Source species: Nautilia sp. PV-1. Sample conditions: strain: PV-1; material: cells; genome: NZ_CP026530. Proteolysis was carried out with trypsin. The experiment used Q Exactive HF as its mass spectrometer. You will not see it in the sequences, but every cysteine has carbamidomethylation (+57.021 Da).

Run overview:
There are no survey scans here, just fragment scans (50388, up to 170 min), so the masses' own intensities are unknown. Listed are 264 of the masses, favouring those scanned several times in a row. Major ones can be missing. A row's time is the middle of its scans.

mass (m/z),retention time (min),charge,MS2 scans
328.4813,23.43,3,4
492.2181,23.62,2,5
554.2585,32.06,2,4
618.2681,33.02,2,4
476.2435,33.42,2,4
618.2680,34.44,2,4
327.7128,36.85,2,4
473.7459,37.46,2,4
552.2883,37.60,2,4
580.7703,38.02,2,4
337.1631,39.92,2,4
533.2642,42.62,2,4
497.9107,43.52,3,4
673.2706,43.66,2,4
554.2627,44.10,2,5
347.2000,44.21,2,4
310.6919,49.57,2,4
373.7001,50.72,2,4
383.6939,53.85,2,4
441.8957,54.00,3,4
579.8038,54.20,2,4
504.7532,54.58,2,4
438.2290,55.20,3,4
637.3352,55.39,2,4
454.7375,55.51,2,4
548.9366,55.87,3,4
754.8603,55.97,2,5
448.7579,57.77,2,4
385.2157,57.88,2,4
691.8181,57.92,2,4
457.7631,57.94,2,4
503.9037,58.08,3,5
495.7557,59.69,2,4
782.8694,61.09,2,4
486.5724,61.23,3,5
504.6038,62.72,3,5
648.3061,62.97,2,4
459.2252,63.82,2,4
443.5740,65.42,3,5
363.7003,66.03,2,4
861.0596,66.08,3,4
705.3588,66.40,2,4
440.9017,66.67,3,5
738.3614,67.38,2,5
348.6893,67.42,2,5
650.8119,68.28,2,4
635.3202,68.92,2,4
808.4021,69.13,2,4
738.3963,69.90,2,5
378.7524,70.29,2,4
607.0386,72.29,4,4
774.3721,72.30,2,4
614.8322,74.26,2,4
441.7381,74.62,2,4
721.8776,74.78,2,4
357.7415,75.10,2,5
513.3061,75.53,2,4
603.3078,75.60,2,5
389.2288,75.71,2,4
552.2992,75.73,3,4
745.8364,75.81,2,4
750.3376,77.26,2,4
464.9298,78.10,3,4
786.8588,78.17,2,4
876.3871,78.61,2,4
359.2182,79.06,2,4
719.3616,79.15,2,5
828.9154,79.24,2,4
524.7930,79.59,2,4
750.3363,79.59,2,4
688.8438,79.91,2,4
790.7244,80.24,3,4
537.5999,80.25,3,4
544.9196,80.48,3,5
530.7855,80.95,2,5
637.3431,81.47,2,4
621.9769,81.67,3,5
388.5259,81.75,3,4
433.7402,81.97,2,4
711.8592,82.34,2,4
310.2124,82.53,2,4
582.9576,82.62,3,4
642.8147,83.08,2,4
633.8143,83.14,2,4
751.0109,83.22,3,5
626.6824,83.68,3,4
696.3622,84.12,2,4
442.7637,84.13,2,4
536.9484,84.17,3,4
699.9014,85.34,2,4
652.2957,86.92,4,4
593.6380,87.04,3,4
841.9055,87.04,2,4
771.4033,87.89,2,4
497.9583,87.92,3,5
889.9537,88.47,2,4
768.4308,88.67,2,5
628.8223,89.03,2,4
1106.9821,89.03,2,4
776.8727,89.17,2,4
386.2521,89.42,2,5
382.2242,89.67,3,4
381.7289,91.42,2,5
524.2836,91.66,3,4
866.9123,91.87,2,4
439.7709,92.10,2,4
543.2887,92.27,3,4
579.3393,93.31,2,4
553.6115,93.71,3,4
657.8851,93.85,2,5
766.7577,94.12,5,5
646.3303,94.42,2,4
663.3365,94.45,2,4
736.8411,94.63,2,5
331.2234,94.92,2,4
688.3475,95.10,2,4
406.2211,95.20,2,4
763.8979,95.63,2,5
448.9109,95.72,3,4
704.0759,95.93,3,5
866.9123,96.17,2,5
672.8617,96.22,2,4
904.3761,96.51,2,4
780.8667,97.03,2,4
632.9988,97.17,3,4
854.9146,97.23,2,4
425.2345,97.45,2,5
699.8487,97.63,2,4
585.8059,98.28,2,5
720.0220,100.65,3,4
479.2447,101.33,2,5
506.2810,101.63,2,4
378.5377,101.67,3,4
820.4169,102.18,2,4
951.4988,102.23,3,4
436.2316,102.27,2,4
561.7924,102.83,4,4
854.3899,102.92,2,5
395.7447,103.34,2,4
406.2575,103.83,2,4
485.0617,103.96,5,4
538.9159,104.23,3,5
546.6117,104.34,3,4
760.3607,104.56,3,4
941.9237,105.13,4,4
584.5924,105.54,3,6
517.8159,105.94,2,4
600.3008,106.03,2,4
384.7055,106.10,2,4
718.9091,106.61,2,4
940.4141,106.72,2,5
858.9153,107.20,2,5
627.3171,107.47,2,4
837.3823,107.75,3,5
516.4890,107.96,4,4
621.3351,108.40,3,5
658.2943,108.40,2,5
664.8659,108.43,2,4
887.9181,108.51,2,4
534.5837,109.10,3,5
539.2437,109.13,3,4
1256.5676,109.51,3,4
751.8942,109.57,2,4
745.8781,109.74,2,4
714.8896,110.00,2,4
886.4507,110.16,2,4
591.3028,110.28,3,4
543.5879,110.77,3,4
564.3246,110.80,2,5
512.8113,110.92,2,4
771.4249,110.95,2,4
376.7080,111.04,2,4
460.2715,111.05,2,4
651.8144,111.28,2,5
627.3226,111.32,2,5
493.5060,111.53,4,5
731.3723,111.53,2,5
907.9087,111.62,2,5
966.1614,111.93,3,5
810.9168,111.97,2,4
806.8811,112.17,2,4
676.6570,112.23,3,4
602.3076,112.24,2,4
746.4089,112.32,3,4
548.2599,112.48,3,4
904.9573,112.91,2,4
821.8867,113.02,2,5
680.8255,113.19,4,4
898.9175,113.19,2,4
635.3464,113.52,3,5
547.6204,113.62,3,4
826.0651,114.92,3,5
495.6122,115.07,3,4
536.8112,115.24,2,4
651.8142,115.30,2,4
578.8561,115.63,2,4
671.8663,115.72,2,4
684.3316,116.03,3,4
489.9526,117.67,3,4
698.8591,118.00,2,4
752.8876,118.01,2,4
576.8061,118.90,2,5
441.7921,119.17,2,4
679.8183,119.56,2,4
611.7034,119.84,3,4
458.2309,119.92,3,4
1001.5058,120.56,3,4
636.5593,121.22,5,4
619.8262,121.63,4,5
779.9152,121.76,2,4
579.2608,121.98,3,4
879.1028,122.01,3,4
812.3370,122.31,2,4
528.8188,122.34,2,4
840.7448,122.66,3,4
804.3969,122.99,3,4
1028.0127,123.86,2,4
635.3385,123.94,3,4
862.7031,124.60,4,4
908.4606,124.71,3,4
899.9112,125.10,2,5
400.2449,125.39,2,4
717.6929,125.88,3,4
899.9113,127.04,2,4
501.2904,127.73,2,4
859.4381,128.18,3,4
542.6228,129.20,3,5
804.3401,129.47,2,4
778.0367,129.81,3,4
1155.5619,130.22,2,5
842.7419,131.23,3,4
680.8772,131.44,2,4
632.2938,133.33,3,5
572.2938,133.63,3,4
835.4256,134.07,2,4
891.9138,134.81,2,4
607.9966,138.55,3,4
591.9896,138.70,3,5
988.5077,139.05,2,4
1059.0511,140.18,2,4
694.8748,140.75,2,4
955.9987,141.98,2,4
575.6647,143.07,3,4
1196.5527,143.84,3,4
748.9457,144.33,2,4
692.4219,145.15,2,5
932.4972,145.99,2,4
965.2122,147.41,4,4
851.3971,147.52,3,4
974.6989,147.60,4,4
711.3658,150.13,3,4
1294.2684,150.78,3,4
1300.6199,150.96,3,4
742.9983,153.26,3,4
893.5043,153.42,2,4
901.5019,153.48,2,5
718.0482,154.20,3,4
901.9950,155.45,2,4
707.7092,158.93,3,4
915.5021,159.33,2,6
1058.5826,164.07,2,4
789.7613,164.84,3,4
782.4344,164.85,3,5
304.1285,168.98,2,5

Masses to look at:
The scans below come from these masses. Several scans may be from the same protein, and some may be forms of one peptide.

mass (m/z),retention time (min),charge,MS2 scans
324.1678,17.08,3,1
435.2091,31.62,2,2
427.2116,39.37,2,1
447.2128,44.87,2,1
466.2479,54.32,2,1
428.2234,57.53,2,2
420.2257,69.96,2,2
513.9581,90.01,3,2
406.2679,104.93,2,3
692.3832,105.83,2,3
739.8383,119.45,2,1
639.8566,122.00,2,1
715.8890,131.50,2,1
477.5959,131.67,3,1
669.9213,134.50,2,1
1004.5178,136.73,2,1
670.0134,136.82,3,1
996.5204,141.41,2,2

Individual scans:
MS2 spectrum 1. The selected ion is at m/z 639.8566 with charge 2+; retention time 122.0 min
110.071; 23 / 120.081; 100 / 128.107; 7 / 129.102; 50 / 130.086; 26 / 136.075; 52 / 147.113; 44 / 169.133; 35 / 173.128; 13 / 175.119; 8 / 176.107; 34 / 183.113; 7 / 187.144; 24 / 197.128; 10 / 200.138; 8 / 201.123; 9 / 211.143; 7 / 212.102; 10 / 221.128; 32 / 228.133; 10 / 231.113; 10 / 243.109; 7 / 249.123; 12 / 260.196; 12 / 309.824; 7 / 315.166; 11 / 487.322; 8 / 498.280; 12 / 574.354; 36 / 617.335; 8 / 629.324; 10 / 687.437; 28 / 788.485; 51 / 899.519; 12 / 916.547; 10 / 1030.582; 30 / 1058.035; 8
Peptide: FTNQTLSNLLK (99%)
Peak identities:
147.11  y1+ +K
260.20  y2+ +L
487.32  y4+ +NL
574.35  y5+ +S
687.44  y6+ +L
788.49  y7+ +T
916.55  y8+ +Q
1030.58  y9+ +N
249.12  b2+ +FT
129.10  y1-H2O+
130.09  y1-NH3+
899.52  y8-NH3+
231.11  b2-H2O+
221.13  a2+
173.13  internal-LS-CO
183.11  internal-LS-H2O
200.14  internal-NL-CO
201.12  internal-LS
228.13  internal-NL
243.11  internal-NQ
315.17  internal-LSN
120.08  imm F

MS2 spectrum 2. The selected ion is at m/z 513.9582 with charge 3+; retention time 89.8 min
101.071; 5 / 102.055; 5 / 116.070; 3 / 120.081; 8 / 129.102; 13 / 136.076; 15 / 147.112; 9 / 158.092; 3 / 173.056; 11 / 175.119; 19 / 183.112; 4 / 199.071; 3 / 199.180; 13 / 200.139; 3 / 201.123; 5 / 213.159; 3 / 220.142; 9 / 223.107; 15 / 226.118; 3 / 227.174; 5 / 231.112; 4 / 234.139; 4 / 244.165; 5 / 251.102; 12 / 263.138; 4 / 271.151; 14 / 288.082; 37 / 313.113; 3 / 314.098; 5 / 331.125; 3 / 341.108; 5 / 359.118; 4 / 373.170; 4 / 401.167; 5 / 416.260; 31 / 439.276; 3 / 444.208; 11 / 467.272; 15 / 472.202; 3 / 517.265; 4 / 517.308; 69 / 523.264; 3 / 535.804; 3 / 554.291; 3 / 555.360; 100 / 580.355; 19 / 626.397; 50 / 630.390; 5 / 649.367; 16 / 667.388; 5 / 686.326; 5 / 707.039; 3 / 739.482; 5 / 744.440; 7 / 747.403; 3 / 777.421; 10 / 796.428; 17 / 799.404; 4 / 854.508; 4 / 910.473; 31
Peptide: RNPVLSENITGLAR (99%)
Peak identities:
175.12  y1+ +R
416.26  y4+ +GLA
517.31  y5+ +T
630.39  y6+ +I
744.44  y7+ +N
271.15  b2+ +RN
467.27  b4+ +PV
234.14  b4++
580.36  b5+ +L
667.39  b6+ +S
796.43  b7+ +E
910.47  b8+ +N
158.09  y1-NH3+
554.29  b10-NH3++
439.28  a4+
313.11  internal-SEN-H2O
331.13  internal-SEN
444.21  internal-LSEN
102.06  imm E

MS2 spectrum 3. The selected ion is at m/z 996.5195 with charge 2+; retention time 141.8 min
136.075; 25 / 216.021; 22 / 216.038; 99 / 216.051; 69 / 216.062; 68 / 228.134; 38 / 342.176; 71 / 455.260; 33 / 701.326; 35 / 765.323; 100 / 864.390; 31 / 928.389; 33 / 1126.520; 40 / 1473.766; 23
Peptide: LNNIIANLVVYPENM(+15.99)MK (45%) / LNNIIANLVVYPENMM(+15.99)K (45%)
Peak identities, taking the likeliest candidate:
765.32  y6+
928.39  y7+ +Y
1126.52  y9+ +VV
228.13  b2+ +LN
342.18  b3+ +N
455.26  b4+ +I
701.33  y6-CH4SO+
864.39  y7-CH4SO+
1473.77  y13-CH4SO+
136.08  imm Y

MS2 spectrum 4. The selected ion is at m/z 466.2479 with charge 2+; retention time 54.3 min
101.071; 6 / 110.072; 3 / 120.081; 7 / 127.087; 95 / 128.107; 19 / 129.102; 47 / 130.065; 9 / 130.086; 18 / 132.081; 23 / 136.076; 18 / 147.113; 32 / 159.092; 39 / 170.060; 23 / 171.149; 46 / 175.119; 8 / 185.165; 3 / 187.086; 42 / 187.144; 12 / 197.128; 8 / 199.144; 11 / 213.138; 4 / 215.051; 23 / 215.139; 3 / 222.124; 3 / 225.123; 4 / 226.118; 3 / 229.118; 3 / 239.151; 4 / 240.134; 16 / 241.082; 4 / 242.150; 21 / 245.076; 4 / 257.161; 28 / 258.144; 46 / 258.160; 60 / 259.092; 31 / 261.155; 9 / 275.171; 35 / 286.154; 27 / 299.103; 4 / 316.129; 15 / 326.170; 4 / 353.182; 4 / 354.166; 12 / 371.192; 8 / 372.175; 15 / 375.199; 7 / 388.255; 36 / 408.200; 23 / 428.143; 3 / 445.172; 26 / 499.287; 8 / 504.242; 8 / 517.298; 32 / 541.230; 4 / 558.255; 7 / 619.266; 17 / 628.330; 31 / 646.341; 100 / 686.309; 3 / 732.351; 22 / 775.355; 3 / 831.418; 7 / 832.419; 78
Peptide: VWEEIQK (98%)
Peak identities:
147.11  y1+ +K
275.17  y2+ +Q
388.26  y3+ +I
517.30  y4+ +E
646.34  y5+ +E
832.42  y6+ +W
286.15  b2+ +VW
129.10  y1-H2O+
130.09  y1-NH3+
257.16  y2-H2O+
258.14  y2-NH3+
499.29  y4-H2O+
628.33  y5-H2O+
408.20  y6-NH3++
258.16  a2+
241.08  internal-EE-H2O
242.15  internal-IQ
259.09  internal-EE
316.13  internal-WE
353.18  internal-EIQ-H2O
354.17  internal-EEI-H2O
371.19  internal-EIQ
372.18  internal-EEI
445.17  internal-WEE
558.26  internal-WEEI
101.07  imm Q
159.09  imm W

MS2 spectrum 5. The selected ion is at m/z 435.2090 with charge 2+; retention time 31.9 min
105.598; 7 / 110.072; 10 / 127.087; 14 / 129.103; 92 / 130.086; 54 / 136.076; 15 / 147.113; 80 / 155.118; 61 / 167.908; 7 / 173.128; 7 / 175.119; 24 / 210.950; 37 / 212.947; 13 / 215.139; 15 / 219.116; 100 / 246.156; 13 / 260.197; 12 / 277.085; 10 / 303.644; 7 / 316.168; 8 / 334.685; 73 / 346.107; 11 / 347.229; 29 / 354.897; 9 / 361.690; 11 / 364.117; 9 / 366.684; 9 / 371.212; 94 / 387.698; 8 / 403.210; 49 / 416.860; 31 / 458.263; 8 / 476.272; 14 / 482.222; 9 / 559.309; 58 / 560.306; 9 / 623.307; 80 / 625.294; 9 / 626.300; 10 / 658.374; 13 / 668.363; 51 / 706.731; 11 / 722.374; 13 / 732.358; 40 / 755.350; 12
Peptide: M(+15.99)VM(+15.99)ESIK (99%)
Peak identities:
147.11  y1+ +K
260.20  y2+ +I
347.23  y3+ +S
476.27  y4+ +E
623.31  y5+ +M(+15.99)
722.37  y6+ +V
361.69  y6++
129.10  y1-H2O+
130.09  y1-NH3+
458.26  y4-H2O+
559.31  y5-CH4SO+
303.64  y5-NH3++
658.37  y6-CH4SO+
219.12  a2+
403.21  precursor-CH4SO++
346.11  internal-M(+15.99)ES-H2O
364.12  internal-M(+15.99)ES

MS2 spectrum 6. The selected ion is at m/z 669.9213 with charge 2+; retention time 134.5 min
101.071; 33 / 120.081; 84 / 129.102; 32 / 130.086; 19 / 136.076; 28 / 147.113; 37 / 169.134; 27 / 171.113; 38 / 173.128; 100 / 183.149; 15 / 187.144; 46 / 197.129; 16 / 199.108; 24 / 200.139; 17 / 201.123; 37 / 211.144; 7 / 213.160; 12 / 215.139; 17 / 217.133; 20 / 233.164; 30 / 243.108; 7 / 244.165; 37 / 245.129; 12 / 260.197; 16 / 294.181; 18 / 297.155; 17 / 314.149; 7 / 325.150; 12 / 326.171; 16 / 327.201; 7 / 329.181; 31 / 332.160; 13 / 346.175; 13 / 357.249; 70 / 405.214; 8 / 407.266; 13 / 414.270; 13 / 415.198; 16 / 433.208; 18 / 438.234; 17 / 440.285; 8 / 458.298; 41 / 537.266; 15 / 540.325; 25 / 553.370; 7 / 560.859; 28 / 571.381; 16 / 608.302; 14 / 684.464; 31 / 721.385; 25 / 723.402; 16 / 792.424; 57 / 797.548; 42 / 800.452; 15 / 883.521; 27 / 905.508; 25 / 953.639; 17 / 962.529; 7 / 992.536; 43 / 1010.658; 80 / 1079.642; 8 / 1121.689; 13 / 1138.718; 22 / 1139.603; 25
Peptide: SLQGGVLLITPLK (99%)
Peak identities:
147.11  y1+ +K
260.20  y2+ +L
357.25  y3+ +P
458.30  y4+ +T
571.38  y5+ +I
684.46  y6+ +L
797.55  y7+ +L
953.64  y9+ +GV
1010.66  y10+ +G
1138.72  y11+ +Q
201.12  b2+ +SL
329.18  b3+ +Q
1079.64  b11+
129.10  y1-H2O+
130.09  y1-NH3+
440.29  y4-H2O+
553.37  y5-H2O+
1121.69  y11-NH3+
560.86  y11-H2O++
173.13  a2+
243.11  internal-QGG
327.20  internal-GGVL
101.07  imm Q

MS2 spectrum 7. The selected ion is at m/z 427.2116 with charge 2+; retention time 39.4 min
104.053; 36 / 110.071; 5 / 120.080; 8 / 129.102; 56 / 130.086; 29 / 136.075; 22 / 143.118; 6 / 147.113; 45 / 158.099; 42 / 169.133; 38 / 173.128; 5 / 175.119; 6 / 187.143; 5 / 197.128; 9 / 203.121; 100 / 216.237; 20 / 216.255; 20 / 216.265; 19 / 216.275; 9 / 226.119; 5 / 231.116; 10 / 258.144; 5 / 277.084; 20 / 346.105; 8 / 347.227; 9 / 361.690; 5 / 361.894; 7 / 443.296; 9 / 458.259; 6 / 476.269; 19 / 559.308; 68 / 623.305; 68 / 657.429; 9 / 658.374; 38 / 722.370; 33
Relative to scan 5, this peptide measures about 15.99 Da lighter. The peaks in common include that scan's y1+, y3+, y4+, y5+, y6+ and y6++.
Peptide: MVM(+15.99)ESIK (99%)
Peak identities:
147.11  y1+ +K
347.23  y3+ +SI
476.27  y4+ +E
623.31  y5+ +M(+15.99)
722.37  y6+ +V
361.69  y6++
231.12  b2+ +MV
129.10  y1-H2O+
130.09  y1-NH3+
458.26  y4-H2O+
559.31  y5-CH4SO+
658.37  y6-CH4SO+
203.12  a2+
277.08  internal-M(+15.99)E
104.05  imm M

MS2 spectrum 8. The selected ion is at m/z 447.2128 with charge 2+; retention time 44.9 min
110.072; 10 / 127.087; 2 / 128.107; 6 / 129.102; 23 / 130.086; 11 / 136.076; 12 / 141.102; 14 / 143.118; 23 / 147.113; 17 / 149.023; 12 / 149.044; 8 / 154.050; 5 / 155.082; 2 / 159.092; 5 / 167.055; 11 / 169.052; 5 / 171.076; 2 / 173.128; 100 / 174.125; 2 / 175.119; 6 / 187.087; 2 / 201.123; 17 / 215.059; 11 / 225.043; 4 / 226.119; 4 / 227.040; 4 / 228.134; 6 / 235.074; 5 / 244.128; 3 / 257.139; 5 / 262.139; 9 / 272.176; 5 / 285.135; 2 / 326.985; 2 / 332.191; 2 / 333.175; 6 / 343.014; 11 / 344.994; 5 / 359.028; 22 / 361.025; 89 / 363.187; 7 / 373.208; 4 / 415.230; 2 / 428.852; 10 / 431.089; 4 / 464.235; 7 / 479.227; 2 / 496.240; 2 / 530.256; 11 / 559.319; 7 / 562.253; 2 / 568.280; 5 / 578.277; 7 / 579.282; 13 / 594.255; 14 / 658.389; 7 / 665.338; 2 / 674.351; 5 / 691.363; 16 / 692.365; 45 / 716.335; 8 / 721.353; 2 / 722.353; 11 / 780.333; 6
Peptide: LWDM(+15.99)NAK (90%)
Peak identities:
147.11  y1+ +K
332.19  y3+ +NA
479.23  y4+ +M(+15.99)
594.26  y5+ +D
780.33  y6+ +W
129.10  y1-H2O+
130.09  y1-NH3+
201.12  y2-NH3+
415.23  y4-CH4SO+
530.26  y5-CH4SO+
716.34  y6-CH4SO+
272.18  a2+
159.09  imm W

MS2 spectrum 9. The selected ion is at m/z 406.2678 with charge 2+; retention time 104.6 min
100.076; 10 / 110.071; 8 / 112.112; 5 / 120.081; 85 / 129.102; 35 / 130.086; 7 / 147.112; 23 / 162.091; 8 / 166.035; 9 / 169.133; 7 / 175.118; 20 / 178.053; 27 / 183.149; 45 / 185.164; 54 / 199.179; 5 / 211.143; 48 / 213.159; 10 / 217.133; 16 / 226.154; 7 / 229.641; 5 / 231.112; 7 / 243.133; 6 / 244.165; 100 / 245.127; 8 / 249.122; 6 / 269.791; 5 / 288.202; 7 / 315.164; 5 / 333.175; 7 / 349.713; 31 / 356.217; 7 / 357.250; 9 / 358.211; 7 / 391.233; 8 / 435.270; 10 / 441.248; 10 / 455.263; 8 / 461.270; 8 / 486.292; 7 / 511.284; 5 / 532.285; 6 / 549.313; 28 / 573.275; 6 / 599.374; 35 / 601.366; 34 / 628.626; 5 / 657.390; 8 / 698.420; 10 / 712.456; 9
Peptide: VLLELPK (99%)
Peak identities:
147.11  y1+ +K
244.17  y2+ +P
357.25  y3+ +L
486.29  y4+ +E
599.37  y5+ +L
712.46  y6+ +L
213.16  b2+ +VL
129.10  y1-H2O+
130.09  y1-NH3+
226.15  y2-H2O+
185.16  a2+
356.22  internal-LLE

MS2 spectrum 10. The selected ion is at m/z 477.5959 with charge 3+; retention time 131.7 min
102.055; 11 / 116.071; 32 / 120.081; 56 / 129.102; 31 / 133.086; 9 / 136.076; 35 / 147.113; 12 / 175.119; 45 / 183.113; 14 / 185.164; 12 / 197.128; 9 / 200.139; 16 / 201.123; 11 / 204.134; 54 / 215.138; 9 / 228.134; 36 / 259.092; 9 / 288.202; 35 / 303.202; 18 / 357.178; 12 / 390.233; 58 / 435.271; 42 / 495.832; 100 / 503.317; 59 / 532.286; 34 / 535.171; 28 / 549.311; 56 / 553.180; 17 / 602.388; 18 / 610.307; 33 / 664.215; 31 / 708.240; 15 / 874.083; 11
Peptide: NLEETLEVISVGK (99%)
Peak identities:
147.11  y1+ +K
204.13  y2+ +G
303.20  y3+ +V
390.23  y4+ +S
503.32  y5+ +I
602.39  y6+ +V
228.13  b2+ +NL
357.18  b3+ +E
129.10  y1-H2O+
200.14  a2+
102.06  imm E

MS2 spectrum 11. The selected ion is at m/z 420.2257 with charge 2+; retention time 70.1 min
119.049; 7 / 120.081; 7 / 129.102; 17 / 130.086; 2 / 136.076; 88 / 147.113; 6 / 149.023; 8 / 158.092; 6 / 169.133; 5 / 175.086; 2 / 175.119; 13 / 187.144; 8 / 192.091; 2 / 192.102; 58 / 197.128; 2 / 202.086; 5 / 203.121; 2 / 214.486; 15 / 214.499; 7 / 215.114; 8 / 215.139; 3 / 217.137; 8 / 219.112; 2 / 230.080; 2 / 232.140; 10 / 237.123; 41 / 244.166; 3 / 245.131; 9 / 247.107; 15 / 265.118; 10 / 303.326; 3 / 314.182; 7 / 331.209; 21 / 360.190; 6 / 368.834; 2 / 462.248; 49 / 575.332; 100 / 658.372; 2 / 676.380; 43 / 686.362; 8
Peptide: YTLMVGR (99%)
Peak identities:
175.12  y1+ +R
232.14  y2+ +G
331.21  y3+ +V
462.25  y4+ +M
575.33  y5+ +L
676.38  y6+ +T
265.12  b2+ +YT
158.09  y1-NH3+
215.11  y2-NH3+
314.18  y3-NH3+
658.37  y6-H2O+
247.11  b2-H2O+
360.19  b3-H2O+
237.12  a2+
187.14  internal-TL-CO
197.13  internal-TL-H2O
215.14  internal-TL
217.14  internal-LM-CO
245.13  internal-LM
136.08  imm Y

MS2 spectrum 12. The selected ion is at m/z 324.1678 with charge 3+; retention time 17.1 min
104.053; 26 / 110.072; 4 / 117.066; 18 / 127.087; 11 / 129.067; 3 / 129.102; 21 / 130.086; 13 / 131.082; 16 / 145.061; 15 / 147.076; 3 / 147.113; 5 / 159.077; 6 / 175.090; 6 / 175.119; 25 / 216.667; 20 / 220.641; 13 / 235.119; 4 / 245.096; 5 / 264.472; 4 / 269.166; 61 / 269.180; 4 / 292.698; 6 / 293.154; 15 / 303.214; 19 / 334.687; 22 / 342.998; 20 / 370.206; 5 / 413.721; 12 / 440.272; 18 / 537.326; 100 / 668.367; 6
Peptide: GSSAMPHKR (99%)
Peak identities:
175.12  y1+ +R
303.21  y2+ +K
440.27  y3+ +H
220.64  y3++
537.33  y4+ +P
269.17  y4++
668.37  y5+ +M
334.69  y5++
370.21  y6++ +A
413.72  y7++ +S
145.06  b2+ +GS
117.07  a2+
131.08  internal-SA-CO
159.08  internal-SA
235.12  internal-PH
104.05  imm M
110.07  imm H

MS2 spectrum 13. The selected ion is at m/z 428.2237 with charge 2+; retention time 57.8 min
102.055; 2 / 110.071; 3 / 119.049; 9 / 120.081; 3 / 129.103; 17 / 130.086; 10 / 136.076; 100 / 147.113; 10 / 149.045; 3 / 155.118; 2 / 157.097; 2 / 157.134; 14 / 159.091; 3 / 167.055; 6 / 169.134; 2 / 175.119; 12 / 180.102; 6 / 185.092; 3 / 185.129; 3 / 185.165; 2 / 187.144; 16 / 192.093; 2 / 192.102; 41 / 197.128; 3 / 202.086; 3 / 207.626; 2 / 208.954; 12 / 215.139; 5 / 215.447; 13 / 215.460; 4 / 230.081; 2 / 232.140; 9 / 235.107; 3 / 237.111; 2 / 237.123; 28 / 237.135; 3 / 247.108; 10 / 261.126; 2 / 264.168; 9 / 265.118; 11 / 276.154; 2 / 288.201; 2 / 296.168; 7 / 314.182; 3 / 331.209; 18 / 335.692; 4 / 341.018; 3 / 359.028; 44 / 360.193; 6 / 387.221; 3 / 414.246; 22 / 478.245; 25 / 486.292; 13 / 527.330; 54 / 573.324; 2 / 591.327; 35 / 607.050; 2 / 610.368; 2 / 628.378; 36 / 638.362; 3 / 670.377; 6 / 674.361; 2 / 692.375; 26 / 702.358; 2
Compared with scan 11, this peptide measures about 16.00 Da heavier. The peaks in common include that scan's b2+, y1+, y2+ and y3+. Moved by the same mass: scan 11's y4+ to 478.25, y5+ to 591.33, y6+ to 692.38.
Peptide: YTLM(+15.99)VGR (99%)
Peak identities:
175.12  y1+ +R
232.14  y2+ +G
331.21  y3+ +V
478.25  y4+ +M(+15.99)
591.33  y5+ +L
296.17  y5++
692.38  y6+ +T
265.12  b2+ +YT
314.18  y3-NH3+
414.25  y4-CH4SO+
527.33  y5-CH4SO+
264.17  y5-CH4SO++
628.38  y6-CH4SO+
674.36  y6-H2O+
247.11  b2-H2O+
360.19  b3-H2O+
237.12  a2+
129.10  internal-VG-CO
157.10  internal-VG
187.14  internal-TL-CO
197.13  internal-TL-H2O
215.14  internal-TL
261.13  internal-LM(+15.99)
136.08  imm Y

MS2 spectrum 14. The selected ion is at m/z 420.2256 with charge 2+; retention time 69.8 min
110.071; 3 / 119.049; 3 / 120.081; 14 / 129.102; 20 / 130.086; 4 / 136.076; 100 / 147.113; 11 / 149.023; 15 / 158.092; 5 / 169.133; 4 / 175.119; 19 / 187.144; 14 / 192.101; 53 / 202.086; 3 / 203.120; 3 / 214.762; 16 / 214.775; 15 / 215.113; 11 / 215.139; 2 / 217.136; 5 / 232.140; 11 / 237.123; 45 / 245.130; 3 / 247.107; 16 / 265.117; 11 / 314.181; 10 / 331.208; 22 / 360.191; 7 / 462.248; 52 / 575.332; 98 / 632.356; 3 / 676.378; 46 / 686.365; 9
The same precursor as scan 11 and at about the same time. The peaks in common include scan 11's b2+, y1+, y2+, y3+, y4+, y5+ and y6+.
Peptide: YTLMVGR (99%)
Peak identities:
175.12  y1+ +R
232.14  y2+ +G
331.21  y3+ +V
462.25  y4+ +M
575.33  y5+ +L
676.38  y6+ +T
265.12  b2+ +YT
158.09  y1-NH3+
215.11  y2-NH3+
314.18  y3-NH3+
247.11  b2-H2O+
360.19  b3-H2O+
237.12  a2+
187.14  internal-TL-CO
215.14  internal-TL
217.14  internal-LM-CO
245.13  internal-LM
136.08  imm Y

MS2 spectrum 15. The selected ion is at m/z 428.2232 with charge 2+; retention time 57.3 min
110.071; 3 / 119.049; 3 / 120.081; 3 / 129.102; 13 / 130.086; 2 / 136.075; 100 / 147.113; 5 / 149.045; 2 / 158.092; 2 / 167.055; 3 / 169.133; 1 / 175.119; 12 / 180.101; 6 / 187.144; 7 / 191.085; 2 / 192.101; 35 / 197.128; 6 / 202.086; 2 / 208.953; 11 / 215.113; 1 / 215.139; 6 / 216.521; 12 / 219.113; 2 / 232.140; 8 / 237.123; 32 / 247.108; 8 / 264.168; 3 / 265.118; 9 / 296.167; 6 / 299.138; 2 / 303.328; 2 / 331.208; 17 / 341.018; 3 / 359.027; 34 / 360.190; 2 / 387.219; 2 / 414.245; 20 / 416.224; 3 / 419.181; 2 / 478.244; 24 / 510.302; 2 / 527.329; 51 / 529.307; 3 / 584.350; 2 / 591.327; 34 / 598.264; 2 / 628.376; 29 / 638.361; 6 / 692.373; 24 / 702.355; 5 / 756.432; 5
Same precursor as scan 13 and at about the same time. The peaks in common include that scan's b2+, y1+, y2+, y3+, y4+, y5+, y5++ and y6+.
Peptide: YTLM(+15.99)VGR (99%)
Peak identities:
175.12  y1+ +R
232.14  y2+ +G
331.21  y3+ +V
478.24  y4+ +M(+15.99)
591.33  y5+ +L
296.17  y5++
692.37  y6+ +T
265.12  b2+ +YT
158.09  y1-NH3+
215.11  y2-NH3+
414.25  y4-CH4SO+
527.33  y5-CH4SO+
264.17  y5-CH4SO++
628.38  y6-CH4SO+
247.11  b2-H2O+
360.19  b3-H2O+
237.12  a2+
187.14  internal-TL-CO
197.13  internal-TL-H2O
215.14  internal-TL
136.08  imm Y

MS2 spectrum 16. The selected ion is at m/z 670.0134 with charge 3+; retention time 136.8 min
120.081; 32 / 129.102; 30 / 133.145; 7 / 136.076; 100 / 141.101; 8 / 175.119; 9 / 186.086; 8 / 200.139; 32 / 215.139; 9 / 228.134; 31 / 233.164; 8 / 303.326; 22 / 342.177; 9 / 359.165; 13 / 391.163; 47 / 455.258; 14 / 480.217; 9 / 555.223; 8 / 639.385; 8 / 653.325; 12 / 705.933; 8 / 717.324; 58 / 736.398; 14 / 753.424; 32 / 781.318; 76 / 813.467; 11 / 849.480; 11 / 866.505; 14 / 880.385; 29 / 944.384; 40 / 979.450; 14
Peptide: LNNIIANLVVYPENM(+15.99)M(+15.99)K (99%)
Peak identities:
555.22  y4+
781.32  y6+ +PE
391.16  y6++
944.38  y7+ +Y
228.13  b2+ +LN
342.18  b3+ +N
455.26  b4+ +I
639.39  b6+ +IA
753.42  b7+ +N
866.51  b8+ +L
129.10  y1-H2O+
717.32  y6-CH4SO+
359.17  y6-CH4SO++
880.39  y7-CH4SO+
979.45  y8-CH4SO+
736.40  b7-NH3+
849.48  b8-NH3+
200.14  a2+
186.09  internal-AN
136.08  imm Y

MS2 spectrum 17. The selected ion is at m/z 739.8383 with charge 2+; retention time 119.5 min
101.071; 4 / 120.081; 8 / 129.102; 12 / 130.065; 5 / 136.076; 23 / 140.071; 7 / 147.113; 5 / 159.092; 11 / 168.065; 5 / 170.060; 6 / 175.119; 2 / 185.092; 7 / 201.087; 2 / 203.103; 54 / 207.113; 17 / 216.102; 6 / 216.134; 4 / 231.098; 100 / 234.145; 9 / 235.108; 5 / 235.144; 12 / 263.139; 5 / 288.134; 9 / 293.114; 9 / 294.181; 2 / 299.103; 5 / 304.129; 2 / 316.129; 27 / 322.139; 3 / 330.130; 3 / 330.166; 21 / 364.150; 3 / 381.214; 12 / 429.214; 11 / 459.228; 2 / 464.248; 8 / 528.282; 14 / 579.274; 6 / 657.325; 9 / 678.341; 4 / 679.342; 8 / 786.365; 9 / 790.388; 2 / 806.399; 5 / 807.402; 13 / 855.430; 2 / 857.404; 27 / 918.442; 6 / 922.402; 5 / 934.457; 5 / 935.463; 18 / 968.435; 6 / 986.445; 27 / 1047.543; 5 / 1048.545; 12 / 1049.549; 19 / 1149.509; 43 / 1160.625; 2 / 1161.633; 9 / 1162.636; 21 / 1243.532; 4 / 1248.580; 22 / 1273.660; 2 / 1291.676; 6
Peptide: TEVYEAEEFFSK (99%)
Peak identities:
147.11  y1+ +K
234.15  y2+ +S
381.21  y3+ +F
528.28  y4+ +F
657.33  y5+ +E
786.37  y6+ +E
857.40  y7+ +A
986.45  y8+ +E
1149.51  y9+ +Y
1248.58  y10+ +V
231.10  b2+ +TE
330.17  b3+ +V
129.10  y1-H2O+
216.13  y2-H2O+
968.44  y8-H2O+
203.10  a2+
201.09  internal-EA
207.11  internal-FS-CO
235.11  internal-FS
235.14  internal-VY-CO
263.14  internal-VY
293.11  internal-YE
330.13  internal-EAE
364.15  internal-YEA
120.08  imm F
136.08  imm Y
Likely co-fragmented peptide: WELLQQVDTSTR (2+, m/z 738.38): y1+ 175.12, b2+ 316.13, b3+ 429.21, y4+ 464.25, y5+ 579.27, y6+ 678.34, y7+ 806.40, y8+ 934.46, y9+ 1047.54, y10+ 1160.63

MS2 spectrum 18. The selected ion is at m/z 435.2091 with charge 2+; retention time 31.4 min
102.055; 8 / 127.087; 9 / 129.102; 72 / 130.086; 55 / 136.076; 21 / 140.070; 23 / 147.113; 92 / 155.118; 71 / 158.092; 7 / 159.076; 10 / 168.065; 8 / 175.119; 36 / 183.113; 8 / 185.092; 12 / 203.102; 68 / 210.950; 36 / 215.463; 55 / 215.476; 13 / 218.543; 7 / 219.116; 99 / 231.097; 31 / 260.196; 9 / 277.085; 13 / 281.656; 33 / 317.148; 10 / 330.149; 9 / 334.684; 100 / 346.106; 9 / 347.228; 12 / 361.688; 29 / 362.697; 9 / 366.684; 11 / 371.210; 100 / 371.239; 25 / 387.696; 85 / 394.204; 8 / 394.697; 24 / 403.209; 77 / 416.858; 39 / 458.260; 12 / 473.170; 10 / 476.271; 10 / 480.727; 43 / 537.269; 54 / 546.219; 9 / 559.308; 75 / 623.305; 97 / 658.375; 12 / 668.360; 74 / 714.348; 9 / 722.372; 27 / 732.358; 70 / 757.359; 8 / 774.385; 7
The same precursor as scan 5. Shared peaks include that scan's y1+, y2+, y3+, y4+, y5+, y6+ and y6++.
Peptide: M(+15.99)VM(+15.99)ESIK (99%)
Peak identities:
147.11  y1+ +K
260.20  y2+ +I
347.23  y3+ +S
476.27  y4+ +E
623.31  y5+ +M(+15.99)
722.37  y6+ +V
361.69  y6++
129.10  y1-H2O+
130.09  y1-NH3+
458.26  y4-H2O+
559.31  y5-CH4SO+
658.38  y6-CH4SO+
183.11  b2-CH4SO+
330.15  b3-CH4SO+
546.22  b5-CH4SO+
219.12  a2+
403.21  precursor-CH4SO++
102.06  imm E

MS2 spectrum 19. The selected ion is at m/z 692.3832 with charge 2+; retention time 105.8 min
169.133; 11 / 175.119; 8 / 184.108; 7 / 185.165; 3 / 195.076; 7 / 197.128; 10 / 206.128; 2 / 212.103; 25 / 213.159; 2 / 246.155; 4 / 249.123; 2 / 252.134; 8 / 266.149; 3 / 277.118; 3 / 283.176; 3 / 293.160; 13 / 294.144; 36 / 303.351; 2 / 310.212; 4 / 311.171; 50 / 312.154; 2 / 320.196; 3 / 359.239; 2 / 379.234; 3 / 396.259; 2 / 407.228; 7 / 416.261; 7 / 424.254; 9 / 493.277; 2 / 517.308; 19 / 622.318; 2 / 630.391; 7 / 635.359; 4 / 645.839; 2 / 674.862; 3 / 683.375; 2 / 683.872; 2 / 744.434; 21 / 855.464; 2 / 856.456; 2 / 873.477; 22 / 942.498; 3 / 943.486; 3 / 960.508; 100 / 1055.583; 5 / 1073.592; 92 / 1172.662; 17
Against scan 2, this peptide measures about 156.10 Da lighter. The peaks in common include that scan's y1+, y4+, y5+, y6+ and y7+. Shifted by that mass: scan 2's b4+ to 311.17 (b3+ here), b5+ to 424.25 (b4+ here).
Peptide: NPVLSENITGLAR (99%)
Peak identities:
175.12  y1+ +R
246.16  y2+ +A
359.24  y3+ +L
416.26  y4+ +G
517.31  y5+ +T
630.39  y6+ +I
744.43  y7+ +N
873.48  y8+ +E
960.51  y9+ +S
1073.59  y10+ +L
1172.66  y11+ +V
635.36  y12++ +P
212.10  b2+ +NP
311.17  b3+ +V
424.25  b4+ +L
855.46  y8-H2O+
856.46  y8-NH3+
942.50  y9-H2O+
943.49  y9-NH3+
1055.58  y10-H2O+
195.08  b2-NH3+
293.16  b3-H2O+
294.14  b3-NH3+
407.23  b4-NH3+
493.28  b5-H2O+
622.32  b6-H2O+
184.11  a2+
283.18  a3+
396.26  a4+
683.38  precursor-H2O++
683.87  precursor-NH3++
169.13  internal-PV-CO
185.17  internal-VL-CO
197.13  internal-PV
213.16  internal-VL
310.21  internal-PVL

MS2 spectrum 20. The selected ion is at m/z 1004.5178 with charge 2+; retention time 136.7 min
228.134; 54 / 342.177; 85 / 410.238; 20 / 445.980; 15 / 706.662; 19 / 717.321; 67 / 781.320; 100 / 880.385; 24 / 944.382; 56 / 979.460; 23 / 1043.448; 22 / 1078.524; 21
Same neutral mass as scan 16, at another charge and at about the same time. Shared peaks include scan 16's b2+, b3+, y6+ and y7+.
Peptide: LNNIIANLVVYPENM(+15.99)M(+15.99)K (90%)
Peak identities:
781.32  y6+
944.38  y7+ +Y
1043.45  y8+ +V
228.13  b2+ +LN
342.18  b3+ +N
717.32  y6-CH4SO+
880.39  y7-CH4SO+
1078.52  y9-CH4SO+

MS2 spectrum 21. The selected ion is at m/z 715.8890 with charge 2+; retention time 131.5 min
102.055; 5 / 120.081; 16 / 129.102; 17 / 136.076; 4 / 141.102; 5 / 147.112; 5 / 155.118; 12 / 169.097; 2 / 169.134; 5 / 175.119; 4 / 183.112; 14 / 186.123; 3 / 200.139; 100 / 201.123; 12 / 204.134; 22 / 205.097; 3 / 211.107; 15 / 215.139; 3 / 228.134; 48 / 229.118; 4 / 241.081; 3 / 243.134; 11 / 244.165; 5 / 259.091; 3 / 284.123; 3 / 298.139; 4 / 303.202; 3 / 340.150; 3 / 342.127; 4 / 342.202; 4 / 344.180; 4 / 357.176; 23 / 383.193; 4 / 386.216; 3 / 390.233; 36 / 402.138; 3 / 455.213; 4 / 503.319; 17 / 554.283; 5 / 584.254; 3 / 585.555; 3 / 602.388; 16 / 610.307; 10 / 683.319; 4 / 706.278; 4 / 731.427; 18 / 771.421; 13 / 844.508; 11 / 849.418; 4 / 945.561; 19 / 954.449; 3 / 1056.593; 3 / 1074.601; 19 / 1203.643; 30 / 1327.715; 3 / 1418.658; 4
The same neutral mass as scan 10, in a different charge state and at about the same time. The peaks in common include that scan's b2+, b3+, y1+, y2+, y3+, y4+, y5+ and y6+.
Peptide: NLEETLEVISVGK (99%)
Peak identities:
147.11  y1+ +K
204.13  y2+ +G
303.20  y3+ +V
390.23  y4+ +S
503.32  y5+ +I
602.39  y6+ +V
731.43  y7+ +E
844.51  y8+ +L
945.56  y9+ +T
1074.60  y10+ +E
1203.64  y11+ +E
228.13  b2+ +NL
357.18  b3+ +E
129.10  y1-H2O+
186.12  y2-H2O+
1056.59  y10-H2O+
211.11  b2-NH3+
340.15  b3-NH3+
683.32  b6-NH3+
200.14  a2+
183.11  internal-IS-H2O
201.12  internal-IS
215.14  internal-TL
229.12  internal-EV
241.08  internal-EE-H2O
243.13  internal-LE
259.09  internal-EE
342.20  internal-LEV
344.18  internal-ETL
102.06  imm E

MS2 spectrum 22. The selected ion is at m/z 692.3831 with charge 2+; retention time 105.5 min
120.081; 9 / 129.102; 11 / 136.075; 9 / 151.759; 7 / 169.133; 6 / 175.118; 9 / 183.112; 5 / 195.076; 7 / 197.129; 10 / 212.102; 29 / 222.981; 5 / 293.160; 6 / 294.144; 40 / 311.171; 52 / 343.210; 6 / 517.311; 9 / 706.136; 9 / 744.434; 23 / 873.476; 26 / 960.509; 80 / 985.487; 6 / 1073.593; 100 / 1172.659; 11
The same precursor as scan 19 and at about the same time. Shared peaks include that scan's b3+, y1+, y5+, y7+, y8+, y9+, y10+ and y11+.
Peptide: NPVLSENITGLAR (99%)
Peak identities:
175.12  y1+ +R
517.31  y5+
744.43  y7+ +NI
873.48  y8+ +E
960.51  y9+ +S
1073.59  y10+ +L
1172.66  y11+ +V
212.10  b2+ +NP
311.17  b3+ +V
195.08  b2-NH3+
293.16  b3-H2O+
294.14  b3-NH3+
169.13  internal-PV-CO
197.13  internal-PV

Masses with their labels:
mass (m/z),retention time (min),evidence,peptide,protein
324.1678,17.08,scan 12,GSSAMPHKR,purB
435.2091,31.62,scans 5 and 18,M(+15.99)VM(+15.99)ESIK,purB
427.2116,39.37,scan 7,MVM(+15.99)ESIK,purB
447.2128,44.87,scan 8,LWDM(+15.99)NAK,purB
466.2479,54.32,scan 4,VWEEIQK,purB
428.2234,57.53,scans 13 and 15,YTLM(+15.99)VGR,purB
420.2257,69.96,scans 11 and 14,YTLMVGR,purB
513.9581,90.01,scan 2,RNPVLSENITGLAR,purB
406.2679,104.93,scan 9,VLLELPK,purB
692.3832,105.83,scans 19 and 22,NPVLSENITGLAR,purB
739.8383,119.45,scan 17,TEVYEAEEFFSK,purB
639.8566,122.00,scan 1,FTNQTLSNLLK,flgI
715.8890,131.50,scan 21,NLEETLEVISVGK,purB
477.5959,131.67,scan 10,NLEETLEVISVGK,purB
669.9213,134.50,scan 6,SLQGGVLLITPLK,flgI
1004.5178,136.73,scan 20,LNNIIANLVVYPENM(+15.99)M(+15.99)K,purB
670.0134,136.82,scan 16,LNNIIANLVVYPENM(+15.99)M(+15.99)K,purB
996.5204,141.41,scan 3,LNNIIANLVVYPENM(+15.99)MK (site uncertain),purB

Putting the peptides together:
- Scans 1 and 6: 2 peptides of Flagellar P-ring protein (flgI, B9L670, Nautilia profundicola). These scans cover residues 66-76 and 123-135 of its 331 residues.
- Scans 2, 3, 4, 5, 7, 8, 9, 10, 11, 12, 13, 14, 15, 16, 17, 18, 19, 20, 21 and 22: 11 peptides of Adenylosuccinate lyase (purB, B9L6Z3, Nautilia profundicola). These scans cover residues 13-19, 119-125, 133-139, 167-179, 246-257, 261-282, 327-343, 357-363 and 382-388 of its 443 residues.